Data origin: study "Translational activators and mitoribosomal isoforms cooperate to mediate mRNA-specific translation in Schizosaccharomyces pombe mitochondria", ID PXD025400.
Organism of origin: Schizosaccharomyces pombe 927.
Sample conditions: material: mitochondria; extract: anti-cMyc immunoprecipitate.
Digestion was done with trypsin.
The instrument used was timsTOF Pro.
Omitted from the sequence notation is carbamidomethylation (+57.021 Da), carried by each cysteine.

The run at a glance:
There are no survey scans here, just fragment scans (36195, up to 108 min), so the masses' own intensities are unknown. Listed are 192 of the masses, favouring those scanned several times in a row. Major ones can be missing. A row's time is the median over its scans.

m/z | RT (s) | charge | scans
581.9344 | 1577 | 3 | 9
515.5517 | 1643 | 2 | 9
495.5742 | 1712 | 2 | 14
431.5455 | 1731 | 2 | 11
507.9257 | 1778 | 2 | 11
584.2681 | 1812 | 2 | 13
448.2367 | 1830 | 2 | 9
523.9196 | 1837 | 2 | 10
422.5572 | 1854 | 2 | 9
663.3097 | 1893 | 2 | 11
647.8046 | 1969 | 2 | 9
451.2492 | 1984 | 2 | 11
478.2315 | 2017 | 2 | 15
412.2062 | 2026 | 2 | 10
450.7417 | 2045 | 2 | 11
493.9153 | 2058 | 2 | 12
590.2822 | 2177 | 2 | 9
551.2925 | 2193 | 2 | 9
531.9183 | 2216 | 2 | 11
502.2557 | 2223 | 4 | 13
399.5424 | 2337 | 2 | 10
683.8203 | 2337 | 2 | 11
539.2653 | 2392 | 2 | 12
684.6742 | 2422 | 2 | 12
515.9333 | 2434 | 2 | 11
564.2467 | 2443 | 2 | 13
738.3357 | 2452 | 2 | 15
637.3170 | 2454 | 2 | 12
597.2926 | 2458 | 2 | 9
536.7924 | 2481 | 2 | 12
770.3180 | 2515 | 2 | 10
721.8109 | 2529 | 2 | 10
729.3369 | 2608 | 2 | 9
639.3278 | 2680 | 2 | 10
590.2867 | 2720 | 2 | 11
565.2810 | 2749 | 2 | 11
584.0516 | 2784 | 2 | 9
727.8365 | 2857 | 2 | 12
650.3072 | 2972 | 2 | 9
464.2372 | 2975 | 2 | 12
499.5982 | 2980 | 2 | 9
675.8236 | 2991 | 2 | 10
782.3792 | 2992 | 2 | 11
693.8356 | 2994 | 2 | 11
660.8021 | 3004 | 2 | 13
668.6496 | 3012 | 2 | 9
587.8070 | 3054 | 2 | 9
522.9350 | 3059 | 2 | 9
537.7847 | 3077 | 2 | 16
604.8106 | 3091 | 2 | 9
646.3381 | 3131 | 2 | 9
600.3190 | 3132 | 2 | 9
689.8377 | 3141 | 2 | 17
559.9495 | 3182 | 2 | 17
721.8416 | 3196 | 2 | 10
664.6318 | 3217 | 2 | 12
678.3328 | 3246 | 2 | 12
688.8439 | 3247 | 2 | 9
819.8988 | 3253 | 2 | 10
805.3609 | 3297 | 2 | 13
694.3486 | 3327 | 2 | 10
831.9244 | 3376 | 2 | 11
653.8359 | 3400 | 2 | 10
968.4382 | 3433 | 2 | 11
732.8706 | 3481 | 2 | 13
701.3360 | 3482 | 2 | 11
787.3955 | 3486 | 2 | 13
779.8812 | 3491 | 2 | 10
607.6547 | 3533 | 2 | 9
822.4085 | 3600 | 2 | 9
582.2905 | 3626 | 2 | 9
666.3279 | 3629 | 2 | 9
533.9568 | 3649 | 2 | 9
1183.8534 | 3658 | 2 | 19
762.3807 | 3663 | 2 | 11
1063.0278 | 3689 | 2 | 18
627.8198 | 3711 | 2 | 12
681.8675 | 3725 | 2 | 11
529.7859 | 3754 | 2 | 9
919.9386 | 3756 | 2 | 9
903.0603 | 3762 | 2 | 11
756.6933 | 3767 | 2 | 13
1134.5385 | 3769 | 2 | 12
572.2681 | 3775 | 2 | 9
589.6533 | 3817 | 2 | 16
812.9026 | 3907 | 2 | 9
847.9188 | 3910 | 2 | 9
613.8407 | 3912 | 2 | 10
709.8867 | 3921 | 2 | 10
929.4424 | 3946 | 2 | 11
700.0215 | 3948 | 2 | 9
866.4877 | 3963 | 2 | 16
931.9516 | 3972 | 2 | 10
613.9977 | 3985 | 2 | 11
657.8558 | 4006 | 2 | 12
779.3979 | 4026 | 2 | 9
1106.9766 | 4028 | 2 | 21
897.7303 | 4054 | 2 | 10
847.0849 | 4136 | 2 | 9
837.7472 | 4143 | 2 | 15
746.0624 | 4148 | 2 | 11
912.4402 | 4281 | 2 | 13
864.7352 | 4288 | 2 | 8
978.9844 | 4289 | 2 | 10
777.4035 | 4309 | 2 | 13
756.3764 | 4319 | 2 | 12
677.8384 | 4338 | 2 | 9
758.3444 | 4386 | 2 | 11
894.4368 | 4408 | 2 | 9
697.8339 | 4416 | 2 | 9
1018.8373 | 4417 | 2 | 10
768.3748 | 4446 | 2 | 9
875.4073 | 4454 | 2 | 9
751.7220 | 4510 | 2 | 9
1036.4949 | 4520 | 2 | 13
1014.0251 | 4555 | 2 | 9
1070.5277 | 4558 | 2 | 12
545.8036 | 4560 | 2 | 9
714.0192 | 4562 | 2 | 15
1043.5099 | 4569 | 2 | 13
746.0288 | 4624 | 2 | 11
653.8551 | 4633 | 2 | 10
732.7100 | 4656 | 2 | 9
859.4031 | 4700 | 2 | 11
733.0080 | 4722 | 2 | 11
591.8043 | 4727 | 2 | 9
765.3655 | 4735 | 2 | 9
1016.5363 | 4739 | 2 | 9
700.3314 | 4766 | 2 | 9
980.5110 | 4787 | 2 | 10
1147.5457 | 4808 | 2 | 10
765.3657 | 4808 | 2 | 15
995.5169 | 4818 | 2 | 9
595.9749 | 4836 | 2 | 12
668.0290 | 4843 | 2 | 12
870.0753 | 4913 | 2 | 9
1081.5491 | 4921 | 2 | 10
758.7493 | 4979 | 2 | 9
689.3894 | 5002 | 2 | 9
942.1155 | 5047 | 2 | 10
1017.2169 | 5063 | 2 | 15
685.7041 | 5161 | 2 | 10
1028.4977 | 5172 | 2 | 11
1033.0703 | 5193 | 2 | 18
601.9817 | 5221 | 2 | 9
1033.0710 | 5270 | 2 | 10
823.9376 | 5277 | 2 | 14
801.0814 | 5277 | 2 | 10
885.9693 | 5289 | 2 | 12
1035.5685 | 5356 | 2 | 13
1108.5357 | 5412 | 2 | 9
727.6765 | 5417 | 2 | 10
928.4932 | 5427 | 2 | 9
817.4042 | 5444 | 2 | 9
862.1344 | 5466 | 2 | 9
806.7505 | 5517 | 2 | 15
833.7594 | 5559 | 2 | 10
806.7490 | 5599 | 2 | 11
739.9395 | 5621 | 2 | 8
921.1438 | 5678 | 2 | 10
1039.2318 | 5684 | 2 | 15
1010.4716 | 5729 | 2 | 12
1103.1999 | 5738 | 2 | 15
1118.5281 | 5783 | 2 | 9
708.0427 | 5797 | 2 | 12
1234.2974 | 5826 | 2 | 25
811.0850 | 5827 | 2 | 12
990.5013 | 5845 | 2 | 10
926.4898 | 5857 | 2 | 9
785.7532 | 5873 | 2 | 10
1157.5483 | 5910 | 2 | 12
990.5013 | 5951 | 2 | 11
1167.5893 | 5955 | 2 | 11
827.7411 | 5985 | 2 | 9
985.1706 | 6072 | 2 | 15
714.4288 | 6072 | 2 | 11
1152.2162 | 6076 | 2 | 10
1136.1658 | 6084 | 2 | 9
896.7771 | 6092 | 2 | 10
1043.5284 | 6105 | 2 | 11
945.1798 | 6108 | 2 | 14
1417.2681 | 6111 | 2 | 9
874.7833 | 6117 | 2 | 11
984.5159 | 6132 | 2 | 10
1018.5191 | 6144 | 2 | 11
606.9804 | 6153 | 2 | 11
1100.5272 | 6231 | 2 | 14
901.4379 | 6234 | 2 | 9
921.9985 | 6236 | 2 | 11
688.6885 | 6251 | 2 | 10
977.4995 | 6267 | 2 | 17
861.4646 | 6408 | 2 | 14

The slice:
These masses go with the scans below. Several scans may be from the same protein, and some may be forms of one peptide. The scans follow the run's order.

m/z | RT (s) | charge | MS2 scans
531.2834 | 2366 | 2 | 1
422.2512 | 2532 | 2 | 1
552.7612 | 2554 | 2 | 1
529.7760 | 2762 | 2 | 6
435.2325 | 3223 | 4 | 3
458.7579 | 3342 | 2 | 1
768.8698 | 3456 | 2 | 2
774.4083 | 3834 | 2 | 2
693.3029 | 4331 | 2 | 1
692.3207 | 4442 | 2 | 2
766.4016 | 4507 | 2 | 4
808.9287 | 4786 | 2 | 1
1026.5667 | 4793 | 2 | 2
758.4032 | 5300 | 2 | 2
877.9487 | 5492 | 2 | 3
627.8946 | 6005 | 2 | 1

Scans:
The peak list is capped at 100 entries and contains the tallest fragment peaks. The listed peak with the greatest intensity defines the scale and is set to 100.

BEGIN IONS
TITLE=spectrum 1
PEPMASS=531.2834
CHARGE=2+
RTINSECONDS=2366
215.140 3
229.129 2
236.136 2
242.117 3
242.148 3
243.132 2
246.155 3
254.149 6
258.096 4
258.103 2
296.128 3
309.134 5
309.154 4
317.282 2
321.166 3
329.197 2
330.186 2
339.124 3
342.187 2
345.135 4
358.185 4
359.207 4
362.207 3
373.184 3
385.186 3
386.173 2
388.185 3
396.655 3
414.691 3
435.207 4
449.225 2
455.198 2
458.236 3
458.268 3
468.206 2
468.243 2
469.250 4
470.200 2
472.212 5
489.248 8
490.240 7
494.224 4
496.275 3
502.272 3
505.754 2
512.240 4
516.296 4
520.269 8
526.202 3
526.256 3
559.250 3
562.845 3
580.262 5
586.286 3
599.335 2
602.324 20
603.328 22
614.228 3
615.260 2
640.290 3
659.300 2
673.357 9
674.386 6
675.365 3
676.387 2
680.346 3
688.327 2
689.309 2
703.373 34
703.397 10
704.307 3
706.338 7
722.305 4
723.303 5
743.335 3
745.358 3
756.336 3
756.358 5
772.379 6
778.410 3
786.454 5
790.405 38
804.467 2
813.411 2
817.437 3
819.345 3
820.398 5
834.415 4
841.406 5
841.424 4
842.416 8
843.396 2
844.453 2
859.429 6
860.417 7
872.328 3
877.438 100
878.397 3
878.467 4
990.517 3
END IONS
Shortlist: {"ALSSTLNEAR": "99%"}
Identified fragments: [(246.155, "y2 +AR"), (489.248, "y4 +NE"), (602.324, "y5 +L"), (703.373, "y6 +T"), (790.405, "y7 +S"), (877.438, "y8 +S"), (990.517, "y9 +L"), (229.129, "y2-NH3"), (472.212, "y4-NH3"), (859.429, "y8-H2O"), (860.417, "y8-NH3"), (254.149, "b3-H2O"), (215.140, "int TL")]

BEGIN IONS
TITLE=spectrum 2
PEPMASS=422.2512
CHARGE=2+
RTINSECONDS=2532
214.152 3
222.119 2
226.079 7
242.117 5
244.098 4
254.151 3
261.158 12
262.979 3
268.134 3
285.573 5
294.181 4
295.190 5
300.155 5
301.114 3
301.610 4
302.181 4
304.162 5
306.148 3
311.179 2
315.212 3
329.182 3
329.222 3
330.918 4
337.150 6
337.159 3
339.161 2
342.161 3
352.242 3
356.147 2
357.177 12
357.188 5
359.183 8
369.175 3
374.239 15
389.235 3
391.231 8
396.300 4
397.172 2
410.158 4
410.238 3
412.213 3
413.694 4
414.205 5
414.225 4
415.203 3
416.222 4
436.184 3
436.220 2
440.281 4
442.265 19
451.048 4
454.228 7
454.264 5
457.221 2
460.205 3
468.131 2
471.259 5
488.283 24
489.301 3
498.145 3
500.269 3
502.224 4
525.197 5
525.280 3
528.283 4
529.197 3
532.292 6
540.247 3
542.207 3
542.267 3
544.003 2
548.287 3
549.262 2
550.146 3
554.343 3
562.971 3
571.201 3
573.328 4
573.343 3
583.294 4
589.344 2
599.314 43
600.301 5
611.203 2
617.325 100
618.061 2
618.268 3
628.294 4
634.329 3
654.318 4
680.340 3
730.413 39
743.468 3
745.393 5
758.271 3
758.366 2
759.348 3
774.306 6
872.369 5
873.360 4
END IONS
Shortlist: {"LIENIGGK": "99%"}
Identified fragments: [(261.158, "y3 +GGK"), (374.239, "y4 +I"), (488.283, "y5 +N"), (617.325, "y6 +E"), (730.413, "y7 +I"), (471.259, "y5-NH3"), (599.314, "y6-H2O"), (600.301, "y6-NH3"), (357.177, "int IEN")]

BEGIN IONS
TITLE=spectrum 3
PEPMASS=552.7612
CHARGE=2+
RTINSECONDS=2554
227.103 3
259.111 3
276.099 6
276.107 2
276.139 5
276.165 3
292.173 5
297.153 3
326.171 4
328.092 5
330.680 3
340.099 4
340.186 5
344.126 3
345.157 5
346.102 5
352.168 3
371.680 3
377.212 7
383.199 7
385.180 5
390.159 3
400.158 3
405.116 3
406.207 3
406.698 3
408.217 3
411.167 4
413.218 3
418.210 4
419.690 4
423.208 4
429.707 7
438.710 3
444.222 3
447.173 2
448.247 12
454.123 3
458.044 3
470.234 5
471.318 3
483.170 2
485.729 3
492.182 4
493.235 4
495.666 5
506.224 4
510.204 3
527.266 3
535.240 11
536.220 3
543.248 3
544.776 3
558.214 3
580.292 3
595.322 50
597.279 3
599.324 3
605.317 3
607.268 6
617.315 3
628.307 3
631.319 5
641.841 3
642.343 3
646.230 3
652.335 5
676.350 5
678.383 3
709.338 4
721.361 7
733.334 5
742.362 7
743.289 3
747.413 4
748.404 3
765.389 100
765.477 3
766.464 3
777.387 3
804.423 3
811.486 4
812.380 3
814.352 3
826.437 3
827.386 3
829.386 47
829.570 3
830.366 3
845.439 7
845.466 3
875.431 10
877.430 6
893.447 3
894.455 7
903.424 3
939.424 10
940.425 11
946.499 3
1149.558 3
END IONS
Shortlist: {"FQSM(+15.99)FATTR": "99%"}
Identified fragments: [(276.165, "y2 +TR"), (377.212, "y3 +T"), (448.247, "y4 +A"), (595.322, "y5 +F"), (742.362, "y6 +M(+15.99)"), (371.680, "y6^2"), (829.386, "y7 +S"), (276.139, "b2 +FQ"), (510.204, "b4 +SM(+15.99)"), (765.389, "y7-CH4SO"), (893.447, "y8-CH4SO"), (939.424, "y8-H2O"), (940.425, "y8-NH3"), (259.111, "b2-NH3"), (345.157, "b3-H2O"), (492.182, "b4-H2O")]

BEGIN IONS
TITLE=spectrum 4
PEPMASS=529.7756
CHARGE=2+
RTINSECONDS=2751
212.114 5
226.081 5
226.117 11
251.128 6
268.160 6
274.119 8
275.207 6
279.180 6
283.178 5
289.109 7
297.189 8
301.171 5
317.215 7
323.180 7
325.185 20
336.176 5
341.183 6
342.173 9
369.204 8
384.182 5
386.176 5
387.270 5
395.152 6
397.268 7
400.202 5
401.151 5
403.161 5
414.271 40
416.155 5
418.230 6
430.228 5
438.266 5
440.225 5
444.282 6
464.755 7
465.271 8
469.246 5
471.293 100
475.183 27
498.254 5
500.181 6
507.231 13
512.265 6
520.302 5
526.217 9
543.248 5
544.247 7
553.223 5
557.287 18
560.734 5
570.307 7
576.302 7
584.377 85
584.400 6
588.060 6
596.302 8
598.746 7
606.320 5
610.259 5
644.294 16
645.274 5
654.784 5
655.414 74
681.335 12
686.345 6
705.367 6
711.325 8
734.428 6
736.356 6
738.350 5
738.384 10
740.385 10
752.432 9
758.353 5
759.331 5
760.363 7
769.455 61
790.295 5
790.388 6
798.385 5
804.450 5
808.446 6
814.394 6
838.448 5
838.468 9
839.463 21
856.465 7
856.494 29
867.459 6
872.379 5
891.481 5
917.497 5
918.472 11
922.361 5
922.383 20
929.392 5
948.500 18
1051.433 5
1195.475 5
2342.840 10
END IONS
Shortlist: {"DSSNALGPGLK": "99%"}
Identified fragments: [(317.215, "y3 +GLK"), (414.271, "y4 +P"), (471.293, "y5 +G"), (584.377, "y6 +L"), (655.414, "y7 +A"), (769.455, "y8 +N"), (856.494, "y9 +S"), (475.183, "b5"), (645.274, "b7 +LG"), (752.432, "y8-NH3"), (838.468, "y9-H2O"), (839.463, "y9-NH3"), (325.185, "int LGPG")]

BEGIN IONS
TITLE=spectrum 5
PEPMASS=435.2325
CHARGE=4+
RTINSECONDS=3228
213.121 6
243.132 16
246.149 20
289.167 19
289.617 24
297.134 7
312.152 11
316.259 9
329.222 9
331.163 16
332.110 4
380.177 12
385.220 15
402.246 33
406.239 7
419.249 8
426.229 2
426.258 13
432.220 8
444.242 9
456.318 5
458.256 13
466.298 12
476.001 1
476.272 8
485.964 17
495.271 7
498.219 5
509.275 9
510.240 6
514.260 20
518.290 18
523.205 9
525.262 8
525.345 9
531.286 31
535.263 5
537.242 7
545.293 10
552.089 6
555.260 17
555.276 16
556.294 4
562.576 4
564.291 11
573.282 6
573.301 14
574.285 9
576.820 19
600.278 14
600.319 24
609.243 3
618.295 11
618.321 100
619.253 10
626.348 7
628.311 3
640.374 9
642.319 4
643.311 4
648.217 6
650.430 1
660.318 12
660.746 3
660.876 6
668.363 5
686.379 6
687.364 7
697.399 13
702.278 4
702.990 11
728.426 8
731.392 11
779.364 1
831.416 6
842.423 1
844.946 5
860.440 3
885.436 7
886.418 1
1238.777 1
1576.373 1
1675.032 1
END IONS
Shortlist: none found

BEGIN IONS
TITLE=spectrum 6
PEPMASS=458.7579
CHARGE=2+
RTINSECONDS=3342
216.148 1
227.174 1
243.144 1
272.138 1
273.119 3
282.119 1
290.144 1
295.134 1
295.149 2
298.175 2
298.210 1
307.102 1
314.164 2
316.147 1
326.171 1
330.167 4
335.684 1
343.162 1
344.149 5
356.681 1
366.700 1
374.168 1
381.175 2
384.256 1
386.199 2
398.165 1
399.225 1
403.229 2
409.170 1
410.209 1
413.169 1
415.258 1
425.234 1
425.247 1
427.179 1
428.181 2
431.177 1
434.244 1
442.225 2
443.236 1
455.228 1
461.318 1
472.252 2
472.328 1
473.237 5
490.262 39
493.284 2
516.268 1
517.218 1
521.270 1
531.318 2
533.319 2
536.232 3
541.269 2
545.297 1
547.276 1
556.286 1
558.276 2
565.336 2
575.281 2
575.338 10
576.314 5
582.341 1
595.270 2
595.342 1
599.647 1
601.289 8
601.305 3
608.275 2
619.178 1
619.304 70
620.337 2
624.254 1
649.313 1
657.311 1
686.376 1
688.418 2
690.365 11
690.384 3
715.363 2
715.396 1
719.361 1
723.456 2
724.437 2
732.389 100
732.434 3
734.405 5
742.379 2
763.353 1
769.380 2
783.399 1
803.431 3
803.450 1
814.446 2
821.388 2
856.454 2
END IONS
Shortlist: {"AILESLDR": "99%"}
Identified fragments: [(290.144, "y2 +DR"), (403.229, "y3 +L"), (490.262, "y4 +S"), (619.304, "y5 +E"), (732.389, "y6 +L"), (366.700, "y6^2"), (298.210, "b3 +AIL"), (272.138, "y2-H2O"), (273.119, "y2-NH3"), (386.199, "y3-NH3"), (472.252, "y4-H2O"), (473.237, "y4-NH3"), (601.289, "y5-H2O"), (715.363, "y6-NH3"), (227.174, "int IL"), (330.167, "int LES")]

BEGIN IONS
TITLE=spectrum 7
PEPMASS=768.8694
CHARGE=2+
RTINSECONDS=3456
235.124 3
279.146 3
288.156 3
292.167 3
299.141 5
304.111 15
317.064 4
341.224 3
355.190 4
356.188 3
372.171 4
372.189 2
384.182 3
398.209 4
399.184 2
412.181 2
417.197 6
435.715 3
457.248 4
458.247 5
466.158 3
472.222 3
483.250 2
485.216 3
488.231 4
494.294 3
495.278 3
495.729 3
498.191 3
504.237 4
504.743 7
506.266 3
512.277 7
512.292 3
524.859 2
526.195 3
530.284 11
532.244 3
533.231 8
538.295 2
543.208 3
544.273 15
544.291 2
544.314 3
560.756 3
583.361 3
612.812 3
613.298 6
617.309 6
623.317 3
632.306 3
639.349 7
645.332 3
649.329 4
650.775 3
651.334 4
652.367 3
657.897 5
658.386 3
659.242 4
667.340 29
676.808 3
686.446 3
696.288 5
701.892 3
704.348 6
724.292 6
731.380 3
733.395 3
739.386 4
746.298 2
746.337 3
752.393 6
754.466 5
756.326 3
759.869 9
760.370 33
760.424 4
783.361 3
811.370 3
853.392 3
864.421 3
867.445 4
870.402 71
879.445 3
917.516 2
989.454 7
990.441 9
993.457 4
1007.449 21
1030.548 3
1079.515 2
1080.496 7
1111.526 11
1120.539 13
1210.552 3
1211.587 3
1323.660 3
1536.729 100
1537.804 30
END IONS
Shortlist: {"ESSLLHPNDSFYK": "99%"}
Identified fragments: [(457.248, "y3 +FYK"), (544.273, "y4 +S"), (870.402, "y7 +PND"), (1007.449, "y8 +H"), (504.237, "y8^2"), (1120.539, "y9 +L"), (617.309, "y10^2 +L"), (704.348, "y12^2 +SS"), (304.111, "b3 +ESS"), (417.197, "b4 +L"), (530.284, "b5 +L"), (667.340, "b6 +H"), (993.457, "b9 +PND"), (1080.496, "b10 +S"), (292.167, "y2-H2O"), (756.326, "y6-NH3"), (989.454, "y8-H2O"), (990.441, "y8-NH3"), (495.729, "y8-NH3^2"), (399.184, "b4-H2O"), (512.277, "b5-H2O"), (649.329, "b6-H2O"), (488.231, "b9-H2O^2"), (532.244, "b10-NH3^2"), (1210.552, "b11-NH3"), (639.349, "a6"), (759.869, "p-H2O^2"), (760.370, "p-NH3^2"), (1536.729, "p"), (288.156, "int SSL"), (724.292, "int PNDSFY")]

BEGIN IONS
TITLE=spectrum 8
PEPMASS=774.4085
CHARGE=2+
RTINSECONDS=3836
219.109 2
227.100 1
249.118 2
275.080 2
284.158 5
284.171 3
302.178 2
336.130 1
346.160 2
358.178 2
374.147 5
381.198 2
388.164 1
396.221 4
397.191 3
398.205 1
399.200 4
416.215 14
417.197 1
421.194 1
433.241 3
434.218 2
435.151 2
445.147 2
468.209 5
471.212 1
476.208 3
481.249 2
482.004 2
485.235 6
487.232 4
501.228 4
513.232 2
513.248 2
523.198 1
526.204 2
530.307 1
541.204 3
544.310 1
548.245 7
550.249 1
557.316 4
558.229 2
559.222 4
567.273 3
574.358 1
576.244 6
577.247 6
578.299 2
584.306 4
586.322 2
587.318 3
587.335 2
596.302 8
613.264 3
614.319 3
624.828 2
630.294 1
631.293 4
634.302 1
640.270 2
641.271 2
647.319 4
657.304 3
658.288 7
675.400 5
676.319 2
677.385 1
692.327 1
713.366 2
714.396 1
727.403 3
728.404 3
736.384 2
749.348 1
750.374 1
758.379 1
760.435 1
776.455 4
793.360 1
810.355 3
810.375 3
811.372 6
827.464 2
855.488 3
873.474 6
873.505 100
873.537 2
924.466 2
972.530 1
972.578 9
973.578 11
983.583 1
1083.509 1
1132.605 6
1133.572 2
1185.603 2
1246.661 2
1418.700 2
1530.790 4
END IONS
Shortlist: {"STINCVPTTNSLLK": "99%"}
Identified fragments: [(574.358, "y5"), (675.400, "y6 +T"), (776.455, "y7 +T"), (873.505, "y8 +P"), (972.578, "y9 +V"), (1132.605, "y10 +C"), (1246.661, "y11 +N"), (416.215, "b4"), (576.244, "b5 +C"), (855.488, "y8-H2O"), (284.158, "b3-H2O"), (398.205, "b4-H2O"), (558.229, "b5-H2O"), (559.222, "b5-NH3"), (657.304, "b6-H2O"), (658.288, "b6-NH3"), (275.080, "int NC"), (388.164, "int INC"), (487.232, "int INCV"), (501.228, "int PTTNS"), (614.319, "int PTTNSL")]

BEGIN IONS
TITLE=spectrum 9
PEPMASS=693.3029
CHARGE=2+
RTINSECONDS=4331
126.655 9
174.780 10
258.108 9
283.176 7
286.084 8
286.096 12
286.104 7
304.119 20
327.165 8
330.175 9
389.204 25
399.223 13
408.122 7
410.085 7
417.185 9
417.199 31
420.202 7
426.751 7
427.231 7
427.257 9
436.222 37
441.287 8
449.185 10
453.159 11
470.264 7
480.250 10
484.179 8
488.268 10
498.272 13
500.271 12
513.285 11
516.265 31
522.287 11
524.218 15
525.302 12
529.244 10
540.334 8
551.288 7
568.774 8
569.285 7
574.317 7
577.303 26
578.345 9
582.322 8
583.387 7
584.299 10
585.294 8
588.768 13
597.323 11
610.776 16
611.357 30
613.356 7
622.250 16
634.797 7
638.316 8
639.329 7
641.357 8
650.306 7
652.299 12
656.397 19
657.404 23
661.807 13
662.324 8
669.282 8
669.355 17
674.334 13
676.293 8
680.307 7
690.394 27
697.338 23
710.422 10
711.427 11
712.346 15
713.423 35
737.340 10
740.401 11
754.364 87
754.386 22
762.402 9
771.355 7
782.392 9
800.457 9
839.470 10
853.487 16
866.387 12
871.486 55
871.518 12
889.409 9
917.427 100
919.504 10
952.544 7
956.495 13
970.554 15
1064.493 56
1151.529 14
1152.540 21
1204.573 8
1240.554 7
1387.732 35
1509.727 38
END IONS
Shortlist: {"M(+15.99)SSFYGNFFNR": "99%"}
Identified fragments: [(697.338, "y5"), (754.364, "y6 +G"), (917.427, "y7 +Y"), (1064.493, "y8 +F"), (1151.529, "y9 +S"), (737.340, "y6-NH3"), (610.776, "y10-H2O^2"), (258.108, "b3-CH4SO")]

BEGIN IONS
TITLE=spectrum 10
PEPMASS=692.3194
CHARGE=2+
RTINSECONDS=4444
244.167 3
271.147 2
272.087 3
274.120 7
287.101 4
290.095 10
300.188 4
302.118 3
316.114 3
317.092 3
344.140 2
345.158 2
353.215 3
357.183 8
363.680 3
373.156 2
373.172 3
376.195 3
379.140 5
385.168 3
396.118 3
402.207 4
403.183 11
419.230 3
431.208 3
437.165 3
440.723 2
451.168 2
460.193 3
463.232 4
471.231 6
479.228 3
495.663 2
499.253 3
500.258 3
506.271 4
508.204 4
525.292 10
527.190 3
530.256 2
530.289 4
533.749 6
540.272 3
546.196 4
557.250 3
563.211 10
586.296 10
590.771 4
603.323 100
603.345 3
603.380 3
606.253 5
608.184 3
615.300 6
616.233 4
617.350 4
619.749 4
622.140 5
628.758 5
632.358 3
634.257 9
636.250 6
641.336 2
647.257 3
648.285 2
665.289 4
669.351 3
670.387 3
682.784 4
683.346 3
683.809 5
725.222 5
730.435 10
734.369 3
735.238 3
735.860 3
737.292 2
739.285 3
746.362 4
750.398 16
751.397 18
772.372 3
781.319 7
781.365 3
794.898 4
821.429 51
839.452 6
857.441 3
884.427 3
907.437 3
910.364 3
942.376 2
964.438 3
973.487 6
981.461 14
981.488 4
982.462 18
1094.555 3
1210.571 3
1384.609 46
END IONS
Shortlist: {"SSDLCAFPSFPR": "99%"}
Identified fragments: [(506.271, "y4"), (603.323, "y5 +P"), (750.398, "y6 +F"), (821.429, "y7 +A"), (981.461, "y8 +C"), (1094.555, "y9 +L"), (290.095, "b3 +SSD"), (403.183, "b4 +L"), (563.211, "b5 +C"), (634.257, "b6 +A"), (781.319, "b7 +F"), (402.207, "y3-NH3"), (586.296, "y5-NH3"), (964.438, "y8-NH3"), (272.087, "b3-H2O"), (385.168, "b4-H2O"), (616.233, "b6-H2O"), (606.253, "a6"), (683.809, "p-NH3^2"), (274.120, "int LC"), (345.158, "int LCA"), (479.228, "int FPSF")]

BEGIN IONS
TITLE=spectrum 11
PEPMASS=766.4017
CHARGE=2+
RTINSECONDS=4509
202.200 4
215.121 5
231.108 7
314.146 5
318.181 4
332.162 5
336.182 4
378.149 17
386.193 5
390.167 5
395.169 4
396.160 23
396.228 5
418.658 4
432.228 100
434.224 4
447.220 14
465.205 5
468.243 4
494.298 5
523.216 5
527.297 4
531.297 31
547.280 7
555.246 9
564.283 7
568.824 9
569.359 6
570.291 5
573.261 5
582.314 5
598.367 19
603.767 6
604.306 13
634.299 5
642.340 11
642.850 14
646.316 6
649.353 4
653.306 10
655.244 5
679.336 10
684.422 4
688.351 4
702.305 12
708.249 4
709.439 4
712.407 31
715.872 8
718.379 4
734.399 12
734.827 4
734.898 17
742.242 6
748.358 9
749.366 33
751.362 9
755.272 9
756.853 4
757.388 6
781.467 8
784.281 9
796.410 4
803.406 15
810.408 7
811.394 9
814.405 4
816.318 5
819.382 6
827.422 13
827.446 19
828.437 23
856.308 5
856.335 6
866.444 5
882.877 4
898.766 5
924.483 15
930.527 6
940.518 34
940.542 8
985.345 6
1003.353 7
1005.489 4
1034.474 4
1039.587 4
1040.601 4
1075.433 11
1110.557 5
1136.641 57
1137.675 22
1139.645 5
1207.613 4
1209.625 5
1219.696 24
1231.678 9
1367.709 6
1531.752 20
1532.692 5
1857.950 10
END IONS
Shortlist: {"FTM(+15.99)PVIDNPLNVR": "99%"}
Identified fragments: [(598.367, "y5"), (712.407, "y6 +N"), (827.446, "y7 +D"), (940.518, "y8 +I"), (1039.587, "y9 +V"), (1136.641, "y10 +P"), (568.824, "y10^2"), (642.340, "y11^2 +M(+15.99)"), (396.160, "b3 +FTM(+15.99)"), (810.408, "y7-NH3"), (1367.709, "y12-NH3"), (332.162, "b3-CH4SO"), (378.149, "b3-H2O"), (734.399, "p-CH4SO^2"), (757.388, "p-H2O^2"), (734.898, "p-CH4SO^2 iso1")]

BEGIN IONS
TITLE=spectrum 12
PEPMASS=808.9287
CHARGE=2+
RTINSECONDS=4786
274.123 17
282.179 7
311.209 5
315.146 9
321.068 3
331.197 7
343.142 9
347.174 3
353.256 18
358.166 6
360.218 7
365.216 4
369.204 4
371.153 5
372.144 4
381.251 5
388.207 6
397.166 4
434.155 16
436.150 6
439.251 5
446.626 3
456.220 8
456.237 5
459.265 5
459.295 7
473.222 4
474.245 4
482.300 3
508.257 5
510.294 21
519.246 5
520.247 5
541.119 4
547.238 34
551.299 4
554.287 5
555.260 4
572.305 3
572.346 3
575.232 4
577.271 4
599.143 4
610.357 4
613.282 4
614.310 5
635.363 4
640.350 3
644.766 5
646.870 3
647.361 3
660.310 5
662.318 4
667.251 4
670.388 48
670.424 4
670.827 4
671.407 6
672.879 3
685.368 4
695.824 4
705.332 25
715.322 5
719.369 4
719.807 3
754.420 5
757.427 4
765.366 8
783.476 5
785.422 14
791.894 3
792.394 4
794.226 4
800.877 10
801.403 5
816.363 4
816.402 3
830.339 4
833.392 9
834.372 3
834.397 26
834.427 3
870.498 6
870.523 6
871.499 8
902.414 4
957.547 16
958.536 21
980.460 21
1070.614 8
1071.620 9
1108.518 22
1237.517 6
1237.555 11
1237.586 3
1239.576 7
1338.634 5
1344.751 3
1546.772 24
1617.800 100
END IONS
Shortlist: {"ICCLISSLPNVGVGK": "99%"}
Identified fragments: [(360.218, "y4"), (459.295, "y5 +V"), (670.388, "y7 +PN"), (783.476, "y8 +L"), (870.498, "y9 +S"), (957.547, "y10 +S"), (1070.614, "y11 +I"), (274.123, "b2 +IC"), (434.155, "b3 +C"), (547.238, "b4 +L"), (660.310, "b5 +I"), (834.397, "b7 +SS"), (816.363, "b7-H2O"), (519.246, "a4"), (1071.620, "y11 iso1")]
Another precursor seems to contribute: APLVEQFQGAWSER, 2+, precursor 809.40. Ions: b4 381.251, b5 510.294, y4 577.271, y6 705.332, b7 785.422, y7 833.392, y8 980.460, y9 1108.518, y10 1237.555, y13 1546.772

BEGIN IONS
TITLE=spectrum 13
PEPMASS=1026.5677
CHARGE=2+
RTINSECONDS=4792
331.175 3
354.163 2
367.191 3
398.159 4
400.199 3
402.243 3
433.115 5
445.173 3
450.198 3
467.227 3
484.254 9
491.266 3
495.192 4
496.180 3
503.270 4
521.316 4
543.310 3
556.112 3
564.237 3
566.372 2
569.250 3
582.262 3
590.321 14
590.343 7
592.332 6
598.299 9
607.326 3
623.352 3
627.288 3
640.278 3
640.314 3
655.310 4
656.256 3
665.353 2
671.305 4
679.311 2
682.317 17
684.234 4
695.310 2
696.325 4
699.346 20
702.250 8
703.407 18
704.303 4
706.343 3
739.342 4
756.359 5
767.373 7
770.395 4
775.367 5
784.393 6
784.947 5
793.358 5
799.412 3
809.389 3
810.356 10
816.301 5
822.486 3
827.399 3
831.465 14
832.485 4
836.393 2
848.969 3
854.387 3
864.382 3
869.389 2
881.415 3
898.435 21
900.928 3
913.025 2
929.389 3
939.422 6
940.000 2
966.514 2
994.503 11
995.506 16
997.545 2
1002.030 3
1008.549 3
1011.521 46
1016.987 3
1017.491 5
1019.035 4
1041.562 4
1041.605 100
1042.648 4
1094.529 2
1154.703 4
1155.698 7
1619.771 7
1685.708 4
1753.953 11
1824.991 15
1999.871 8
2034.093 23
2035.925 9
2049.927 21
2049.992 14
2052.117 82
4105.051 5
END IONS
Shortlist: {"NLAGQNTGAAIPLQISTNLR": "99%"}
Identified fragments: [(402.243, "y3 +NLR"), (590.321, "y5 +ST"), (703.407, "y6 +I"), (831.465, "y7 +Q"), (1041.605, "y9 +PL"), (1154.703, "y10 +I"), (784.947, "y15^2"), (848.969, "y16^2 +Q"), (1753.953, "y17 +G"), (1824.991, "y18 +A"), (484.254, "b5"), (598.299, "b6 +N"), (699.346, "b7 +T"), (756.359, "b8 +G"), (827.399, "b9 +A"), (898.435, "b10 +A"), (1011.521, "b11 +I"), (467.227, "b5-NH3"), (682.317, "b7-NH3"), (739.342, "b8-NH3"), (809.389, "b9-H2O"), (881.415, "b10-NH3"), (994.503, "b11-NH3"), (2052.117, "p")]

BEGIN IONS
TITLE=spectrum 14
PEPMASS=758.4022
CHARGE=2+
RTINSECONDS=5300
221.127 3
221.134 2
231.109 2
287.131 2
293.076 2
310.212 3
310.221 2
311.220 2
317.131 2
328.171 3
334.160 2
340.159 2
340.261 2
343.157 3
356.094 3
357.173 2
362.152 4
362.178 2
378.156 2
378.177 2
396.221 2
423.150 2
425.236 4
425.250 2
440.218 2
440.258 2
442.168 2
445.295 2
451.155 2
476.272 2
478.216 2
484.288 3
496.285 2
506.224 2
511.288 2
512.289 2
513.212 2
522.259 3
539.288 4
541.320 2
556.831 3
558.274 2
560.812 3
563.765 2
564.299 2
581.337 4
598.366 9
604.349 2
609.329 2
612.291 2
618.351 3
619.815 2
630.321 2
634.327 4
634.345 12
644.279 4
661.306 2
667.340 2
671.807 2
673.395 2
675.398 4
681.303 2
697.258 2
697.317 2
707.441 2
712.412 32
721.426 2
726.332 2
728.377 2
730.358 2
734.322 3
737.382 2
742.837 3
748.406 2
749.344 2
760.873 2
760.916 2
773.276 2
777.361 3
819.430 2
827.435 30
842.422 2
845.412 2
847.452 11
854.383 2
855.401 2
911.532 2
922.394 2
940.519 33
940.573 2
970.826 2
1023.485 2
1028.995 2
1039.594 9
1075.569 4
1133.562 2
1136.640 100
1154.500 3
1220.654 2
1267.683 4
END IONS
Relative to scan 11, this peptide measures about 16.00 Da lighter. Recurring here: scan 11's y5, y6, y7, y8, y9 and y10. Shifted by that mass, divided by the ion's charge: that scan's y11^2 to 634.345.
Shortlist: {"FTMPVIDNPLNVR": "99%"}
Identified fragments: [(598.366, "y5"), (712.412, "y6 +N"), (827.435, "y7 +D"), (940.519, "y8 +I"), (1039.594, "y9 +V"), (1136.640, "y10 +P"), (1267.683, "y11 +M"), (634.345, "y11^2"), (484.288, "y4-NH3"), (581.337, "y5-NH3"), (511.288, "y9-H2O^2"), (362.152, "b3-H2O"), (558.274, "b5-H2O"), (221.127, "a2"), (310.212, "int PVI"), (328.171, "int MPV"), (425.236, "int PVID")]

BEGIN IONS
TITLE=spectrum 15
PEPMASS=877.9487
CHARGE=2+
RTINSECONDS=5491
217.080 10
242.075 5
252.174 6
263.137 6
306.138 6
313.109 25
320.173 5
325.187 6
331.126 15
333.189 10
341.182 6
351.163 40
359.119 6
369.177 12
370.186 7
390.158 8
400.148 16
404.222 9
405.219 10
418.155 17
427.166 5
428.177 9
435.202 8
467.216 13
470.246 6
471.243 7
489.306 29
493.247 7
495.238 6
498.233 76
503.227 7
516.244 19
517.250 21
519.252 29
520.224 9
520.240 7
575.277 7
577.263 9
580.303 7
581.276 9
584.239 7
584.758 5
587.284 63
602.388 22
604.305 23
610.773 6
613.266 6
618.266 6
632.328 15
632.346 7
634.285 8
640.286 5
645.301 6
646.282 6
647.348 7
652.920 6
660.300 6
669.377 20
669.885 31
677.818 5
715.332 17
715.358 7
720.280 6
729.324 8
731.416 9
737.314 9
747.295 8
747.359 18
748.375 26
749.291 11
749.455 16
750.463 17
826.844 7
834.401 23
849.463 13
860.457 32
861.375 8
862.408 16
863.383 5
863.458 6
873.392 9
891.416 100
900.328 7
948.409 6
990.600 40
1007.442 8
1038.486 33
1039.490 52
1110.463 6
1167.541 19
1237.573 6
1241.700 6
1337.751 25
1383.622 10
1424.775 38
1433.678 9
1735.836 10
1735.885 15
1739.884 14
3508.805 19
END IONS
Shortlist: {"SENSPSYLQFLQTLK": "99%"}
Identified fragments: [(489.306, "y4"), (602.388, "y5 +L"), (749.455, "y6 +F"), (990.600, "y8 +LQ"), (1337.751, "y11 +PSY"), (669.377, "y11^2"), (1424.775, "y12 +S"), (217.080, "b2 +SE"), (331.126, "b3 +N"), (418.155, "b4 +S"), (313.109, "b3-H2O"), (400.148, "b4-H2O"), (584.239, "b6-H2O"), (747.295, "b7-H2O"), (861.375, "b8-NH3"), (428.177, "int ENSP"), (669.885, "y11^2 iso1")]

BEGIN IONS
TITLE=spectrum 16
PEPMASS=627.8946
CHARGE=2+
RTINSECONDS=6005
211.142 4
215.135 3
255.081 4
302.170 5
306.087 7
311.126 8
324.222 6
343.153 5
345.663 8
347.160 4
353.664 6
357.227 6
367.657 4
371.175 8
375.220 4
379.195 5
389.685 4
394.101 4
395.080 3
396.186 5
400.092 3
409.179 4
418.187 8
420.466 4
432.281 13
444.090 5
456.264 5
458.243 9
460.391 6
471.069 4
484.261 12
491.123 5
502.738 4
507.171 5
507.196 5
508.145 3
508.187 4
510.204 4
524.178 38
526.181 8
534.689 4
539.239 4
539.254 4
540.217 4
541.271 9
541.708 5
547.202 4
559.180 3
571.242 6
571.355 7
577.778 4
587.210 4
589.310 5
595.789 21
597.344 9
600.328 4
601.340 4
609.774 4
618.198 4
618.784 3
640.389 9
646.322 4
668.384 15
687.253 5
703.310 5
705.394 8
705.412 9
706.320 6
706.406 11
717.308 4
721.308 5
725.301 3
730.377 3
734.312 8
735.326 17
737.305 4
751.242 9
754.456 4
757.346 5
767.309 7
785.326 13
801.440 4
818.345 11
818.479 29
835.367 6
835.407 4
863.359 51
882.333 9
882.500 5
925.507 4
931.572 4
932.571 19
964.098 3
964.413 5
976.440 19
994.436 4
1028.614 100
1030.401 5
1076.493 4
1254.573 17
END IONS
Shortlist: {"LLPLLCLALTK": "90%"}
Identified fragments: [(432.281, "y4"), (705.394, "y6 +CL"), (818.479, "y7 +L"), (931.572, "y8 +L"), (1028.614, "y9 +P"), (571.355, "y10^2 +L"), (324.222, "b3 +LLP"), (458.243, "int LCLA"), (484.261, "int PLLC"), (597.344, "int PLLCL"), (668.384, "int PLLCLA")]

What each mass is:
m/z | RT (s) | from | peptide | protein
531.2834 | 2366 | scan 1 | ALSSTLNEAR | sec24
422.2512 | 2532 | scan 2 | LIENIGGK | sec24
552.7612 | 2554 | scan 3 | FQSM(+15.99)FATTR | sec24
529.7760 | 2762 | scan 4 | DSSNALGPGLK | sec24
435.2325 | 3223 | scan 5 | unassigned | -
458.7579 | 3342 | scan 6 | AILESLDR | sec24
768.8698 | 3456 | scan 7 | ESSLLHPNDSFYK | sec24
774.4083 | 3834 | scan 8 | STINCVPTTNSLLK | sec24
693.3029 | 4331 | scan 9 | M(+15.99)SSFYGNFFNR | sec24
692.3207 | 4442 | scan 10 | SSDLCAFPSFPR | sec24
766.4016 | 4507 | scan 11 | FTM(+15.99)PVIDNPLNVR | sec24
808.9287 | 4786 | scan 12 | ICCLISSLPNVGVGK | sec24
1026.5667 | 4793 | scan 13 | NLAGQNTGAAIPLQISTNLR | sec24
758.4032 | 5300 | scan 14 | FTMPVIDNPLNVR | sec24
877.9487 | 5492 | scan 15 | SENSPSYLQFLQTLK | sec24
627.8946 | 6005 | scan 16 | LLPLLCLALTK | sec24

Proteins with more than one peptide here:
- Scans 1, 2, 3, 4, 6, 7, 8, 9, 10, 11, 12, 13, 14, 15 and 16: 14 peptides of Protein transport protein sec24 (sec24, Q9UUI5). These scans cover residues 209-222, 354-361, 429-448, 453-475, 490-502, 586-608, 681-690, 707-737, 850-862 and 907-921 of its 926 residues.